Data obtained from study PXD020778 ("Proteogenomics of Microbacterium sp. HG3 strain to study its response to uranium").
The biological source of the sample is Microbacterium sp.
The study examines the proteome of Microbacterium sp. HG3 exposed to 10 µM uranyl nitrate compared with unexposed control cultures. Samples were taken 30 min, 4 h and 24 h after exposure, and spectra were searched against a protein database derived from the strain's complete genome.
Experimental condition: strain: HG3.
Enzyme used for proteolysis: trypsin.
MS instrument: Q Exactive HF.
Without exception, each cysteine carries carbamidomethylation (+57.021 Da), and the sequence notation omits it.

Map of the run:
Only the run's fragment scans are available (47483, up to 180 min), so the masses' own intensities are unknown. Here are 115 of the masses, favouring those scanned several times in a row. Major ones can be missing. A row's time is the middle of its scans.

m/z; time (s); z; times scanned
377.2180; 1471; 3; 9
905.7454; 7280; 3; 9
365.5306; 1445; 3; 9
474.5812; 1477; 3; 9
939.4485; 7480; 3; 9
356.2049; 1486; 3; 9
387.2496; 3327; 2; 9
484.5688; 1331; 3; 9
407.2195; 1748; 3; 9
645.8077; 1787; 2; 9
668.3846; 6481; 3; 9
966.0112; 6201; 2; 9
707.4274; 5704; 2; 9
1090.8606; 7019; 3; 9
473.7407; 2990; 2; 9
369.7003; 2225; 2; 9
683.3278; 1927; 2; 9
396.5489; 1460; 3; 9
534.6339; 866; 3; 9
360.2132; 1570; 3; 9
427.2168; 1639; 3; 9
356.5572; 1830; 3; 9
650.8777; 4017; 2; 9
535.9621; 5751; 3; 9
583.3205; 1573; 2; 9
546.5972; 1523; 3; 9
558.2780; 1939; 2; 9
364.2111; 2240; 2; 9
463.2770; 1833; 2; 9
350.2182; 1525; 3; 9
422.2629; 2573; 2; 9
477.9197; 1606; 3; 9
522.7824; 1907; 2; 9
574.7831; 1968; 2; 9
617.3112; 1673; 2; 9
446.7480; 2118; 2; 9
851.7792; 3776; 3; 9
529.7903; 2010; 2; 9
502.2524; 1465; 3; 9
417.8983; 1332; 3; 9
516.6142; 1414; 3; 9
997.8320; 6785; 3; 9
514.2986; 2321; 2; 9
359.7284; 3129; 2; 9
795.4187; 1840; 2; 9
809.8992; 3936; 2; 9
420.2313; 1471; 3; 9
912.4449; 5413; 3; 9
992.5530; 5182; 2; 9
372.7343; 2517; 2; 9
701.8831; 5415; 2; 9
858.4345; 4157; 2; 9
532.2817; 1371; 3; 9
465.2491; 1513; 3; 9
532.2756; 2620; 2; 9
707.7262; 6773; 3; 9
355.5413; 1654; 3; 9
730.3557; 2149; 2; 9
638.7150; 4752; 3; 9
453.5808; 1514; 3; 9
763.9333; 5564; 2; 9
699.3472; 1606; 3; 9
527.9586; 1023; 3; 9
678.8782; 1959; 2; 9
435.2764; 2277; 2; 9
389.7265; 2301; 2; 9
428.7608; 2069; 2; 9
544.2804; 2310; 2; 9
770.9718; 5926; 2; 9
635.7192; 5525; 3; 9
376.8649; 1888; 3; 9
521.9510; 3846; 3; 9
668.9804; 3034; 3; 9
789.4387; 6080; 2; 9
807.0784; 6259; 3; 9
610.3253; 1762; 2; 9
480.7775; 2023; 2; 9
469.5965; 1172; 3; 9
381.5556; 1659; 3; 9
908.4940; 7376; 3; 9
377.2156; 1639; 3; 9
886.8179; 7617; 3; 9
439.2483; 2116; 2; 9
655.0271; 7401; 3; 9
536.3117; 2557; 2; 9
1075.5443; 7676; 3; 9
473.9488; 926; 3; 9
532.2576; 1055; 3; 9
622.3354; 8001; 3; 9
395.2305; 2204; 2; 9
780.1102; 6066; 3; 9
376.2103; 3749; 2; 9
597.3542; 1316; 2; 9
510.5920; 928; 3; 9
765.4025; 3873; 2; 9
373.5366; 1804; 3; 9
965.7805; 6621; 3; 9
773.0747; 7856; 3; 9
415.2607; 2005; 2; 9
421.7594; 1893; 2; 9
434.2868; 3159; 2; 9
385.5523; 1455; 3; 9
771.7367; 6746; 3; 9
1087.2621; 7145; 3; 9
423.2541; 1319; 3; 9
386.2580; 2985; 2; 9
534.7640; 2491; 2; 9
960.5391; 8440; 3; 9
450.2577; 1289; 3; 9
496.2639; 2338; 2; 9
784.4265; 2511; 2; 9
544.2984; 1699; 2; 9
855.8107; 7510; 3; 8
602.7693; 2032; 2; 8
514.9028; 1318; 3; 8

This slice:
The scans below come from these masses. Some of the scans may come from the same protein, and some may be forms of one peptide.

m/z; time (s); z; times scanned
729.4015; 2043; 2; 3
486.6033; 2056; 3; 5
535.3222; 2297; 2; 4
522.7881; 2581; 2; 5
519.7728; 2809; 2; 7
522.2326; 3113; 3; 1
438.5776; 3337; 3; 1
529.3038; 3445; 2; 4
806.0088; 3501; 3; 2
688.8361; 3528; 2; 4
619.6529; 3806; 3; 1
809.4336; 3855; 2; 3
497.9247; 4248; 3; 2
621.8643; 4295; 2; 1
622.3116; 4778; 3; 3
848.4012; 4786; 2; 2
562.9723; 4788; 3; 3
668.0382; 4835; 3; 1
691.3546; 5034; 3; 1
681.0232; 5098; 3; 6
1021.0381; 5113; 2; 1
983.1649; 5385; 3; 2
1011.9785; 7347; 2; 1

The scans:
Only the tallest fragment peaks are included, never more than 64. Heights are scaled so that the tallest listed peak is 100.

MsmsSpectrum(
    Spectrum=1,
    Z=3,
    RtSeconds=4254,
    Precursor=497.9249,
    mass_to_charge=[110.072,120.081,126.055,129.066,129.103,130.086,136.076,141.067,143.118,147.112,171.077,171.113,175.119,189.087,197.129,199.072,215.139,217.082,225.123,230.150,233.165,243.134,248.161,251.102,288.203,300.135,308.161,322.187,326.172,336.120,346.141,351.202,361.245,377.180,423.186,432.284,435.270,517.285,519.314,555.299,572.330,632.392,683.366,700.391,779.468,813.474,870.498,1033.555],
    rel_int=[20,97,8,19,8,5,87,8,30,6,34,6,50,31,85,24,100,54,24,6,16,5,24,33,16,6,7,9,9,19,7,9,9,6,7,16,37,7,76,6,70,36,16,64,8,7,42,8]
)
Candidate peptides:
  ELTDYGIQHFLR - almost certain, 99%
Fragment matches:
mz,ion
110.072,immonium H
120.081,immonium F
136.076,immonium Y
143.118,int. GI-CO
171.113,int. GI
175.119,y1
189.087,int. TD-CO
199.072,int. TD-H2O
215.139,a2
217.082,int. TD
225.123,b2-H2O
243.134,b2
288.203,y2
326.172,b3-H2O
336.120,int. DYG
435.270,y3
517.285,y8²⁺
555.299,y4-NH3
572.330,y4
683.366,y5-NH3
700.391,y5
813.474,y6
870.498,y7
1033.555,y8

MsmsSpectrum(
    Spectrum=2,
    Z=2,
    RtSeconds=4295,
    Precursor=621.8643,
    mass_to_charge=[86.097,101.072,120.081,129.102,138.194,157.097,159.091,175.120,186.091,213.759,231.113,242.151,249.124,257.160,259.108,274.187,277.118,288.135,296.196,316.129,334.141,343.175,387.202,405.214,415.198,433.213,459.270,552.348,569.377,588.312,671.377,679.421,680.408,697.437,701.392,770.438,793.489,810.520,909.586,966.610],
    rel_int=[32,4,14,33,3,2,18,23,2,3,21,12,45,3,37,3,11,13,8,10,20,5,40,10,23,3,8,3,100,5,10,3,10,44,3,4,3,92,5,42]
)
Candidate peptides:
  EFGVLQPVVVR - almost certain, 99%
Fragment matches:
mz,ion
86.097,immonium L/I
101.072,immonium Q
120.081,immonium F
129.102,int. GV-CO
157.097,int. GV
175.120,y1
242.151,int. LQ
249.124,a2
257.160,y2-NH3
259.108,b2-H2O
274.187,y2
277.118,b2
296.196,int. PVV
316.129,b3-H2O
334.141,b3
405.214,a4
415.198,b4-H2O
433.213,b4
552.348,y5-NH3
569.377,y5
680.408,y6-NH3
697.437,y6
793.489,y7-NH3
810.520,y7
909.586,y8
966.610,y9

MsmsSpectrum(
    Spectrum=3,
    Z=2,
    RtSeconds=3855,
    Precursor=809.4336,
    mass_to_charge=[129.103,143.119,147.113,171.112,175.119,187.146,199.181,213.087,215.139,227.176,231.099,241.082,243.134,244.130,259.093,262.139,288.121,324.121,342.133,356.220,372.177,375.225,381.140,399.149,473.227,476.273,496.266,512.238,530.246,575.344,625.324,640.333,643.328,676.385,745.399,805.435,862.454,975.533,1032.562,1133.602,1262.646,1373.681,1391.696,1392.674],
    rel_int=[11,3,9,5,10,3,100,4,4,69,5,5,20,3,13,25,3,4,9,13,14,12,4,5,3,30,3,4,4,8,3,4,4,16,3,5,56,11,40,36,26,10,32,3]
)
Candidate peptides:
  ILEETGLGETVTIDK - almost certain, 99%
Fragment matches:
mz,ion
129.103,y1-H2O
143.119,int. GL-CO
147.113,y1
171.112,int. GL
187.146,int. TI-CO
199.181,a2
213.087,int. ET-H2O
215.139,int. TI
227.176,b2
231.099,int. ET
241.082,int. EE-H2O
243.134,int. LE
244.130,y2-H2O
259.093,int. EE
262.139,y2
288.121,int. ETG
356.220,b3
372.177,int. LEE
375.225,y3
473.227,int. LEET
476.273,y4
575.344,y5
625.324,b6-H2O
643.328,b6
676.385,y6
805.435,y7
862.454,y8
975.533,y9
1032.562,y10
1133.602,y11
1262.646,y12
1373.681,y13-H2O
1391.696,y13

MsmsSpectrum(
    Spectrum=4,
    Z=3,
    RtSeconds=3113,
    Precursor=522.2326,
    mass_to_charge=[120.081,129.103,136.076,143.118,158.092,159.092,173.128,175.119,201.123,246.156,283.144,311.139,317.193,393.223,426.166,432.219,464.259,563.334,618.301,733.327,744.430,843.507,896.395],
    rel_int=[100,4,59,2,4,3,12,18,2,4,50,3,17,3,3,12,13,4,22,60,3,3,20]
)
Candidate peptides: no reliable match

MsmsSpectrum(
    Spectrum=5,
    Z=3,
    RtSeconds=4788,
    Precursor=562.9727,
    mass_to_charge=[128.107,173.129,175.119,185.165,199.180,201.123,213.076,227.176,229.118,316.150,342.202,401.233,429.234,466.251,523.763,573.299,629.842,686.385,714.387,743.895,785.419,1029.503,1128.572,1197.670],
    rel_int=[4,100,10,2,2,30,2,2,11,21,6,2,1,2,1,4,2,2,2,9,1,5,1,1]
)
Candidate peptides:
  SLDLLVDEAELASRR - almost certain, 99%
Fragment matches:
mz,ion
173.129,a2
175.119,y1
199.180,int. LL-CO
201.123,b2
227.176,int. LL
229.118,int. LD
316.150,b3
342.202,int. LDL
429.234,b4
466.251,y8²⁺
523.763,y9²⁺
573.299,y10²⁺
629.842,y11²⁺
686.385,y12²⁺
714.387,y6-NH3
743.895,y13²⁺
785.419,y7-NH3
1029.503,y9-NH3
1128.572,y10-NH3

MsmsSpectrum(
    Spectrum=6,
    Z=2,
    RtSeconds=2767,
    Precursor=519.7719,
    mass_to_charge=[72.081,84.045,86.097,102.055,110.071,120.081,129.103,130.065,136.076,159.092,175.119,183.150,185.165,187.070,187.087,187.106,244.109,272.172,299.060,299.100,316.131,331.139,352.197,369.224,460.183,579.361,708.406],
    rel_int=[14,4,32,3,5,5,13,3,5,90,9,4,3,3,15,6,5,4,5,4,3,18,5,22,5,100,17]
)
Candidate peptides:
  SGWEPLPPR - almost certain, 99%
Fragment matches:
mz,ion
84.045,immonium E-H2O
86.097,immonium L/I
102.055,immonium E
159.092,immonium W
175.119,y1
244.109,int. GW
272.172,y2
316.131,int. WE
331.139,b3
352.197,y3-NH3
369.224,y3
460.183,b4
579.361,y5
708.406,y6

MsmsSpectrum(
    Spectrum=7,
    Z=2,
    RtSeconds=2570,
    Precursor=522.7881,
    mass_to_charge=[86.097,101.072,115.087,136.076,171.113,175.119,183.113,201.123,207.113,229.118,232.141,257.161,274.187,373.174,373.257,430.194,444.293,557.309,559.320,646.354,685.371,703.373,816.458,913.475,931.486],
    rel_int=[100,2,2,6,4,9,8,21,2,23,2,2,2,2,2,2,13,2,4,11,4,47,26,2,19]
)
Candidate peptides:
  IDIGSDAVVR - almost certain, 99%
Fragment matches:
mz,ion
86.097,immonium L/I
171.113,int. IG
175.119,y1
201.123,a2
229.118,b2
257.161,y2-NH3
274.187,y2
373.174,int. DIGS
373.257,y3
444.293,y4
559.320,y5
646.354,y6
703.373,y7
816.458,y8
913.475,y9-H2O
931.486,y9

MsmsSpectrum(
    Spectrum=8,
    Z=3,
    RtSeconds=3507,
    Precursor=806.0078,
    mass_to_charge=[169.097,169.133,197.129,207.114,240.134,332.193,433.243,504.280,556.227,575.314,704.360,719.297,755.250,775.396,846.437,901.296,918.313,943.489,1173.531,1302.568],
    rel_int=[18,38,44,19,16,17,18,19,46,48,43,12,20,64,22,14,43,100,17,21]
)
Candidate peptides:
  AYNCMDYPVEDDPAAEAATNAK - almost certain, 99%
Fragment matches:
mz,ion
169.097,int. PA
169.133,int. PV-CO
197.129,int. PV
207.114,a2
240.134,int. PAA
332.193,y3
433.243,y4
504.280,y5
556.227,int. PVEDD
575.314,y6
704.360,y7
755.250,b6
775.396,y8
846.437,y9
901.296,b7-NH3
918.313,b7
943.489,y10
1173.531,y12
1302.568,y13

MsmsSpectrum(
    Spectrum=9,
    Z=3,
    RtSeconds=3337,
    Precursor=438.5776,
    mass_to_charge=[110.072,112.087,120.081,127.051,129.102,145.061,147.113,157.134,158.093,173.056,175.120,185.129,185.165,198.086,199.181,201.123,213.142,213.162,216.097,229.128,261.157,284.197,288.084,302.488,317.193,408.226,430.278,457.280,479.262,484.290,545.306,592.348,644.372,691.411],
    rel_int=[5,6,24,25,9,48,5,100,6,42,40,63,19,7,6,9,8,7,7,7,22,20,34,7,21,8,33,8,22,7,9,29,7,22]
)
Candidate peptides:
  DGDLIRVDIAAR - almost certain, 99%
Fragment matches:
mz,ion
112.087,immonium R-NH3
145.061,a2
158.093,y1-NH3
173.056,b2
175.120,y1
229.128,y2-NH3
288.084,b3
317.193,y3
430.278,y4
457.280,y8²⁺
484.290,int. IRVD
545.306,y5
644.372,y6
Probably co-isolated: ALVLAFNK [z=2] - y1 147.113, b2 185.129, y2 261.157, b3 284.197, y3 408.226, y4 479.262, y5 592.348, y6 691.411

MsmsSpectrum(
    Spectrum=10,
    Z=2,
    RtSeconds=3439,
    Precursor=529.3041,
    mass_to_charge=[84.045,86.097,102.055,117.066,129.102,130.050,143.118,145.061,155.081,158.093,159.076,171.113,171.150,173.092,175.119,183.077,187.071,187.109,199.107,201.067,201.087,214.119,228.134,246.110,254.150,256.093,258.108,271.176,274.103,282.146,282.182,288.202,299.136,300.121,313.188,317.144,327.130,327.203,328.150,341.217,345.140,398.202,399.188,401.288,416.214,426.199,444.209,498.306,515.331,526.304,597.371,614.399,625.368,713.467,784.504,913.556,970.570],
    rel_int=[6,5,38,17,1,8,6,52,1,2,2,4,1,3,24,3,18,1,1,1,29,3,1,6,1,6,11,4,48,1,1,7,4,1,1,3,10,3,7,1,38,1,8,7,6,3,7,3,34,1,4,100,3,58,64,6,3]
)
Candidate peptides:
  SGEAVVNLLR - almost certain, 99%
Fragment matches:
mz,ion
84.045,immonium E-H2O
86.097,immonium L/I
102.055,immonium E
117.066,a2
143.118,int. AV-CO
145.061,b2
158.093,y1-NH3
159.076,int. GE-CO
171.113,int. AV
173.092,int. EA-CO
175.119,y1
183.077,int. EA-H2O
187.071,int. GE
201.087,int. EA
214.119,int. VN
228.134,int. NL
246.110,a3
256.093,b3-H2O
258.108,int. GEA
271.176,y2-NH3
274.103,b3
288.202,y2
313.188,int. VVN
317.144,a4
327.130,b4-H2O
327.203,int. VNL
341.217,int. NLL
345.140,b4
401.288,y3
416.214,a5
426.199,b5-H2O
444.209,b5
498.306,y4-NH3
515.331,y4
597.371,y5-NH3
614.399,y5
713.467,y6
784.504,y7
970.570,y9

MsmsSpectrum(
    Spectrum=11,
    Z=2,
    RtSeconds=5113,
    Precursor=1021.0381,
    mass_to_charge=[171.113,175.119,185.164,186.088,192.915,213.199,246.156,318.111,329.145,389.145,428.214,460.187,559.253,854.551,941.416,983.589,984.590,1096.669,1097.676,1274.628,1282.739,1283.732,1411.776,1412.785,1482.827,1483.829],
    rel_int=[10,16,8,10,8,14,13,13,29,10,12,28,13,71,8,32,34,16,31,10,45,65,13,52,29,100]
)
Candidate peptides:
  AAMDAVAEGEIEPGTVIVIR - highly likely, 90%
Fragment matches:
mz,ion
175.119,y1
318.111,int. AMD
389.145,b4
460.187,b5
559.253,b6
854.551,y8
983.589,y9
984.590,y9+i
1096.669,y10
1282.739,y12
1283.732,y12+i
1411.776,y13
1482.827,y14

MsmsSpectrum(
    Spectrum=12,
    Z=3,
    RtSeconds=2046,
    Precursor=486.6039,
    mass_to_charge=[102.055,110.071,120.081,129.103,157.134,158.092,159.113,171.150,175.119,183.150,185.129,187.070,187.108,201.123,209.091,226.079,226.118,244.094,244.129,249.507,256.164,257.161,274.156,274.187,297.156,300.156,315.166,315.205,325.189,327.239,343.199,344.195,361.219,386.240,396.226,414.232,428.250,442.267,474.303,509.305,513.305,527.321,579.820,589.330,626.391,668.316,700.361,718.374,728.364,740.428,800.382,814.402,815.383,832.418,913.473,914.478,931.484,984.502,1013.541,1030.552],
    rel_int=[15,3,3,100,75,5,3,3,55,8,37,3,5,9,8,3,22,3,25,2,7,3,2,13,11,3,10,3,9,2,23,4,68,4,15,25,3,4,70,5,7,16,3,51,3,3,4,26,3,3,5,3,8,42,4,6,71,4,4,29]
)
Candidate peptides:
  LADKVVNEDLSVR - almost certain, 99%
Fragment matches:
mz,ion
102.055,immonium E
157.134,a2
158.092,y1-NH3
159.113,int. SV-CO
175.119,y1
185.129,b2
187.070,int. AD
187.108,int. SV
201.123,int. LS
244.094,int. NE
244.129,int. DK
257.161,y2-NH3
274.187,y2
300.156,b3
315.166,int. ADK
327.239,int. KVV
343.199,int. DKV
344.195,y3-NH3
361.219,y3
414.232,int. ADKV
428.250,b4
442.267,int. DKVV
474.303,y4
509.305,b5-H2O
527.321,b5
589.330,y5
626.391,b6
700.361,y6-H2O
718.374,y6
740.428,b7
814.402,y7-H2O
815.383,y7-NH3
832.418,y7
913.473,y8-H2O
931.484,y8
984.502,b9
1030.552,y9

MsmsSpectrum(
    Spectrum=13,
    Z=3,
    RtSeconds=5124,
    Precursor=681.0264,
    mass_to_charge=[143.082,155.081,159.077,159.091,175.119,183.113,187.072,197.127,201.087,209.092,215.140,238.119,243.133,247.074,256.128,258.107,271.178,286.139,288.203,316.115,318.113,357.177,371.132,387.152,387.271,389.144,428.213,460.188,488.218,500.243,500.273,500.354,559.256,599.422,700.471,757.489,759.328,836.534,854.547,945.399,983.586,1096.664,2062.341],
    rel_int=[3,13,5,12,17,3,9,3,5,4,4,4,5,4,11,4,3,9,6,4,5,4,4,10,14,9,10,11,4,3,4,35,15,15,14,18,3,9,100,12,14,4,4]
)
The same neutral mass as scan 11, in a different charge state and at about the same time. Shared peaks include that scan's b4, b5, b6, y1, y8, y9 and y10.
Candidate peptides:
  AAMDAVAEGEIEPGTVIVIR - almost certain, 99%
Fragment matches:
mz,ion
143.082,b2
155.081,int. PG
159.077,int. GT
175.119,y1
187.072,int. DA
201.087,int. AE
215.140,int. EI-CO
238.119,int. PGT-H2O
243.133,int. EI
247.074,int. MD
256.128,int. PGT
258.107,int. AEG
271.178,y2-NH3
286.139,int. DAV
288.203,y2
316.115,int. EGE
318.113,int. AMD
357.177,int. DAVA
371.132,b4-H2O
387.152,int. AEGE
387.271,y3
389.144,b4
460.188,b5
500.354,y4
559.256,b6
599.422,y5
700.471,y6
757.489,y7
759.328,b8
836.534,y8-H2O
854.547,y8
945.399,b10
983.586,y9
1096.664,y10

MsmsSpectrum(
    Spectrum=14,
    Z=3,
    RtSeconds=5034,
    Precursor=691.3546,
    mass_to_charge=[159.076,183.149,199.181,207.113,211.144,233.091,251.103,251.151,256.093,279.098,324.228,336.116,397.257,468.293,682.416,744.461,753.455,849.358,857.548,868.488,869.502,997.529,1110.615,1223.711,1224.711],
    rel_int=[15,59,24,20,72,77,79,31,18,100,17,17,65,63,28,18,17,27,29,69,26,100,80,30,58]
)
Candidate peptides:
  YDGTSDPILIEDATLAHLK - almost certain, 99%
Fragment matches:
mz,ion
159.076,int. GT
183.149,int. PI-CO
211.144,int. PI
251.103,a2
251.151,int. HL
279.098,b2
324.228,int. PIL
336.116,b3
397.257,y3
468.293,y4
682.416,y6
753.455,y7
849.358,b8
868.488,y8
997.529,y9
1110.615,y10
1223.711,y11

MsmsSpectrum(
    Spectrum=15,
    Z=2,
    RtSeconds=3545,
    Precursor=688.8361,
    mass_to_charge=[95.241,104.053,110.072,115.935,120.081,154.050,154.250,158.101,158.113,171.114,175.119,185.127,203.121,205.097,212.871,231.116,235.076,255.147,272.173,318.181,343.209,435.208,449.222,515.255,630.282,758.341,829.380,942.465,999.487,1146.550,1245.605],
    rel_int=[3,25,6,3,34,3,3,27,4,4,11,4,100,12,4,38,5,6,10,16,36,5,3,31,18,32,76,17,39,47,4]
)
Candidate peptides:
  MVFGLAQDGDAPR - almost certain, 99%
Fragment matches:
mz,ion
104.053,immonium M
120.081,immonium F
171.114,int. GL
175.119,y1
185.127,int. LA
203.121,a2
205.097,int. FG
231.116,b2
255.147,y2-NH3
272.173,y2
318.181,int. FGL
343.209,y3
435.208,b4
515.255,y5
630.282,y6
758.341,y7
829.380,y8
942.465,y9
999.487,y10
1146.550,y11
1245.605,y12

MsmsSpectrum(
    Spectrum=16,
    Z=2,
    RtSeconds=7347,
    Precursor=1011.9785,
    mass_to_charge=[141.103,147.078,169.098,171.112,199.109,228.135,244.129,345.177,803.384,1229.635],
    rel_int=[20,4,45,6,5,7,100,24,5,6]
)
Candidate peptides:
  GAVYNSVWEMDIAEITPAG - about even, 60%
Fragment matches:
mz,ion
141.103,int. PA-CO
147.078,y2
169.098,int. PA
171.112,int. AV
199.109,int. TP
228.135,b3
244.129,y3
345.177,y4

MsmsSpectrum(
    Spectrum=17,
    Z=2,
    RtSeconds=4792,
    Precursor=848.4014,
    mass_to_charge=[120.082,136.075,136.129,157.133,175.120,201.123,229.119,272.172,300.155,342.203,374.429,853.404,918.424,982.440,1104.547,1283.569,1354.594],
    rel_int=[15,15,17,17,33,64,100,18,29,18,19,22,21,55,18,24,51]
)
Candidate peptides:
  EVIADSVETVM[Oxidation]MAER - about even, 50%
  EVIADSVETVMM[Oxidation]AER - about even, 40%
Positional isomers that this scan does not fully resolve.
Fragment matches for the leading candidate:
mz,ion
175.120,y1
201.123,a2
229.119,b2
300.155,int. IAD
342.203,b3
853.404,y7
982.440,y8
1283.569,y11
1354.594,y12

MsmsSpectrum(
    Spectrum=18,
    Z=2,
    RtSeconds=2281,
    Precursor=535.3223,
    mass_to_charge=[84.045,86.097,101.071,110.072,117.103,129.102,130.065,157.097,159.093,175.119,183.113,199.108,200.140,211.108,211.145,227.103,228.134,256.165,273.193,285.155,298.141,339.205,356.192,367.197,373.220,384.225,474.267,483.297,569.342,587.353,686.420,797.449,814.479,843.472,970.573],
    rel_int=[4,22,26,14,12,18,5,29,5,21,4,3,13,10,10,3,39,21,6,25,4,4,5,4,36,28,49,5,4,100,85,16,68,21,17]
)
Candidate peptides:
  VGVQVLTPTR - almost certain, 99%
Fragment matches:
mz,ion
84.045,immonium Q-NH3
86.097,immonium L/I
101.071,immonium Q
129.102,a2
157.097,b2
175.119,y1
199.108,int. TP
200.140,int. VQ-CO
228.134,int. VQ
256.165,b3
285.155,int. GVQ
356.192,y3-NH3
367.197,b4-NH3
373.220,y3
384.225,b4
474.267,y4
483.297,b5
569.342,y5-H2O
587.353,y5
686.420,y6
797.449,y7-NH3
814.479,y7
970.573,y9

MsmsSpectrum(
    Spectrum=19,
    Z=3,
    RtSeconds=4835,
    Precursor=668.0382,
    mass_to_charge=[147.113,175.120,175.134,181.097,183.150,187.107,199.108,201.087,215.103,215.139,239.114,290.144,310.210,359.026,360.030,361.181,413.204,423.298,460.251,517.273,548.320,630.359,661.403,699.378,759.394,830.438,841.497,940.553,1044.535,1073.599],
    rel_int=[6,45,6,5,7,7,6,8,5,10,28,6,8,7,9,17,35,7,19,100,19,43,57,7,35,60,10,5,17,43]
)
Candidate peptides:
  THPIVLPTVDVAELGVADR - almost certain, 99%
Fragment matches:
mz,ion
175.120,y1
181.097,y3²⁺
187.107,int. VD-CO
199.108,int. PT
201.087,int. AE
215.103,int. VD
239.114,b2
290.144,y2
310.210,int. PIV
361.181,y3
413.204,int. PTVD
423.298,int. PIVL
460.251,y4
517.273,y5
548.320,b5
630.359,y6
661.403,b6
759.394,y7
830.438,y8
841.497,b8-H2O
940.553,b9-H2O
1044.535,y10
1073.599,b10

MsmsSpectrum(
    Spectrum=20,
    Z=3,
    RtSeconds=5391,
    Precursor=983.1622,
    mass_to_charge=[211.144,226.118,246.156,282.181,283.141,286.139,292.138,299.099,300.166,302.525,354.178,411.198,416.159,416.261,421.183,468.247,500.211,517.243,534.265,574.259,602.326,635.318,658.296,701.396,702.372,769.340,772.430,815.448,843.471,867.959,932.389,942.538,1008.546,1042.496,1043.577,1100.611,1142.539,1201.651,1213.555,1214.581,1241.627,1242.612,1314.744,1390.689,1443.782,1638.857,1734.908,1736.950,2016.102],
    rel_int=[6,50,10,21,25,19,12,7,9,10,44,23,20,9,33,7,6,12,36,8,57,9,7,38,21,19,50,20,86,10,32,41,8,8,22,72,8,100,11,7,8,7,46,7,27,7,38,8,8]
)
Candidate peptides:
  GDWGPQQYPLAPGHEITGTVAAVGEAVAR - almost certain, 99%
Fragment matches:
mz,ion
211.144,int. PL
226.118,int. PQ
246.156,y2
282.181,int. PLA
283.141,int. GPQ
286.139,int. VGE
292.138,int. PGH
354.178,int. PQQ
411.198,int. GPQQ
416.159,b4
416.261,y4
421.183,int. PGHE
517.243,int. PQQY
534.265,int. PGHEI
602.326,y6
635.318,int. PGHEIT
701.396,y7
769.340,b7
772.430,y8
843.471,y9
867.959,y18²⁺
932.389,b8
942.538,y10
1008.546,y21²⁺
1043.577,y11
1100.611,y12
1142.539,b10
1201.651,y13
1213.555,b11
1314.744,y14
1443.782,y15
1734.908,y18
2016.102,y21

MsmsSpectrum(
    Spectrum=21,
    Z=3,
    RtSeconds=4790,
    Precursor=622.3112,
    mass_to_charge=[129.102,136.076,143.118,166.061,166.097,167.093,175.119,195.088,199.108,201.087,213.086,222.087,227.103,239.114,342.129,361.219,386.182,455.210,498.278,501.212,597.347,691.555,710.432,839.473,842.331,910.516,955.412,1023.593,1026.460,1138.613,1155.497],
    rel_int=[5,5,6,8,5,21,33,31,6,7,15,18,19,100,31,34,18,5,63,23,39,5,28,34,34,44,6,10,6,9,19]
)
Candidate peptides:
  THFDPEDLAELVHSVR - almost certain, 99%
Fragment matches:
mz,ion
175.119,y1
199.108,int. PE-CO
201.087,int. AE
213.086,int. DP
227.103,int. PE
239.114,b2
342.129,int. DPE
361.219,y3
386.182,b3
455.210,int. PEDL
498.278,y4
501.212,b4
597.347,y5
710.432,y6
839.473,y7
842.331,b7
910.516,y8
955.412,b8
1023.593,y9
1026.460,b9
1138.613,y10
1155.497,b10

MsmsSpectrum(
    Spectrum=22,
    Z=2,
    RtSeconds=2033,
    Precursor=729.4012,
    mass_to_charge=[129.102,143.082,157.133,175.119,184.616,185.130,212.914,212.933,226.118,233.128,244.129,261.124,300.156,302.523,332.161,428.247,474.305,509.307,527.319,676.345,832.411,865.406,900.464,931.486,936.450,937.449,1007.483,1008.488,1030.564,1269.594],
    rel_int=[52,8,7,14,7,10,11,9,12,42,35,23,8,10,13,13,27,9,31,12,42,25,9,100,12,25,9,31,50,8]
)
The same neutral mass as scan 12, in a different charge state and at about the same time. The peaks in common include scan 12's b3, b4, b5, y1, y4, y7, y8 and y9.
Candidate peptides:
  LADKVVNEDLSVR - almost certain, 99%
Fragment matches:
mz,ion
157.133,a2
175.119,y1
185.130,b2
244.129,int. DK
300.156,b3
428.247,b4
474.305,y4
509.307,b5-H2O
527.319,b5
832.411,y7
931.486,y8
1030.564,y9

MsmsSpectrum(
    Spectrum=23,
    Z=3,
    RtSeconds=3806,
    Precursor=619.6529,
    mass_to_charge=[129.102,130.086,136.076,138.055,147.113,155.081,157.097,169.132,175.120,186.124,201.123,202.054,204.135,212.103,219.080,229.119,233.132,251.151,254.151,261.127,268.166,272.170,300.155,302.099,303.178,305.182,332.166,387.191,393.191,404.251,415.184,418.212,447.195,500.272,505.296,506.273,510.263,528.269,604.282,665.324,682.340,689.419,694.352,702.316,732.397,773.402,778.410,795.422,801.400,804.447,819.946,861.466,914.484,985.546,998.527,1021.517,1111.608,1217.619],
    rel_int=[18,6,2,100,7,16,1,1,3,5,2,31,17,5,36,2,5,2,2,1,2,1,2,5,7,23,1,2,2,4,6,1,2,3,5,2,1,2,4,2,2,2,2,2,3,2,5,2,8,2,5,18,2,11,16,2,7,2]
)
Candidate peptides:
  AM[Oxidation]LDEGLLHGDALTVTGK - almost certain, 99%
Fragment matches:
mz,ion
129.102,y1-H2O
130.086,y1-NH3
147.113,y1
155.081,b2-CH4SO
186.124,y2-H2O
204.135,y2
219.080,b2
268.166,b3-CH4SO
300.155,int. EGL
302.099,int. DEG
305.182,y3
332.166,b3
404.251,y4
415.184,int. LDEG
447.195,b4
505.296,y5
682.340,b7-CH4SO
689.419,y7
795.422,b8-CH4SO
804.447,y8
819.946,y16²⁺
861.466,y9
998.527,y10
1111.608,y11

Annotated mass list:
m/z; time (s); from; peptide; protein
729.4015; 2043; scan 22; LADKVVNEDLSVR; ParB/RepB/Spo0J family partition protein (A0AAJ5VB99)
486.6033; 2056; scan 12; LADKVVNEDLSVR; ParB/RepB/Spo0J family partition protein (A0AAJ5VB99)
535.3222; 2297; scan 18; VGVQVLTPTR; dnaJ
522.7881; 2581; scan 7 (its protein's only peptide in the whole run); IDIGSDAVVR; Peroxynitrite isomerase (A0A4Y4B211) (rests on one peptide)
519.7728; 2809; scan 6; SGWEPLPPR; ilvD
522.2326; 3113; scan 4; unlabelled; -
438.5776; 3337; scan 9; DGDLIRVDIAAR; ilvD
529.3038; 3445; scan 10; SGEAVVNLLR; ilvD
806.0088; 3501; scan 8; AYNCMDYPVEDDPAAEAATNAK; a variant or close relative of Alpha/beta hydrolase (A0AAD3ZZB6)
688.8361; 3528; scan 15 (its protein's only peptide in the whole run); MVFGLAQDGDAPR; cycA (rests on one peptide)
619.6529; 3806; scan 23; AM[Oxidation]LDEGLLHGDALTVTGK; ilvD
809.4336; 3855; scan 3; ILEETGLGETVTIDK; -
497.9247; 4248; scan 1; ELTDYGIQHFLR; Serine/threonine protein phosphatase (A0A4Y4B3U9)
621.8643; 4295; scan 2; EFGVLQPVVVR; ParB/RepB/Spo0J family partition protein (A0AAJ5VB99)
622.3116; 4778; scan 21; THFDPEDLAELVHSVR; ParB/RepB/Spo0J family partition protein (A0AAJ5VB99) (or a close relative)
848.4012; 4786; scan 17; EVIADSVETVM[Oxidation]MAER (site uncertain); ilvD
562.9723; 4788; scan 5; SLDLLVDEAELASRR; ilvD
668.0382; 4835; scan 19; THPIVLPTVDVAELGVADR; -
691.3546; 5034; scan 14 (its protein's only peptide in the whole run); YDGTSDPILIEDATLAHLK; Uncharacterized protein (A0ACD4B7W0) (rests on one peptide)
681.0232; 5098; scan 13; AAMDAVAEGEIEPGTVIVIR; ilvD
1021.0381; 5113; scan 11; AAMDAVAEGEIEPGTVIVIR; ilvD
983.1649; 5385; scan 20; GDWGPQQYPLAPGHEITGTVAAVGEAVAR; -
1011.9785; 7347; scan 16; GAVYNSVWEMDIAEITPAG (uncertain); ABC transporter substrate-binding protein (A0AAJ5VB64), if the peptide is right

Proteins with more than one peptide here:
- Scans 2, 12, 21 and 22: 3 peptides of ParB/RepB/Spo0J family partition protein (PWF71_17575, A0AAJ5VB99, Microbacterium maritypicum). These scans cover residues 77-103 and 232-244 of its 323 residues. 1 of the peptides could also come from a close relative.
- Scans 5, 6, 9, 10, 11, 13, 17 and 23: 7 peptides of Dihydroxy-acid dehydratase (ilvD, A0AAD3X7C0, Microbacterium maritypicum). These scans cover residues 110-124, 251-260, 346-363, 431-450 and 514-549 of its 572 residues.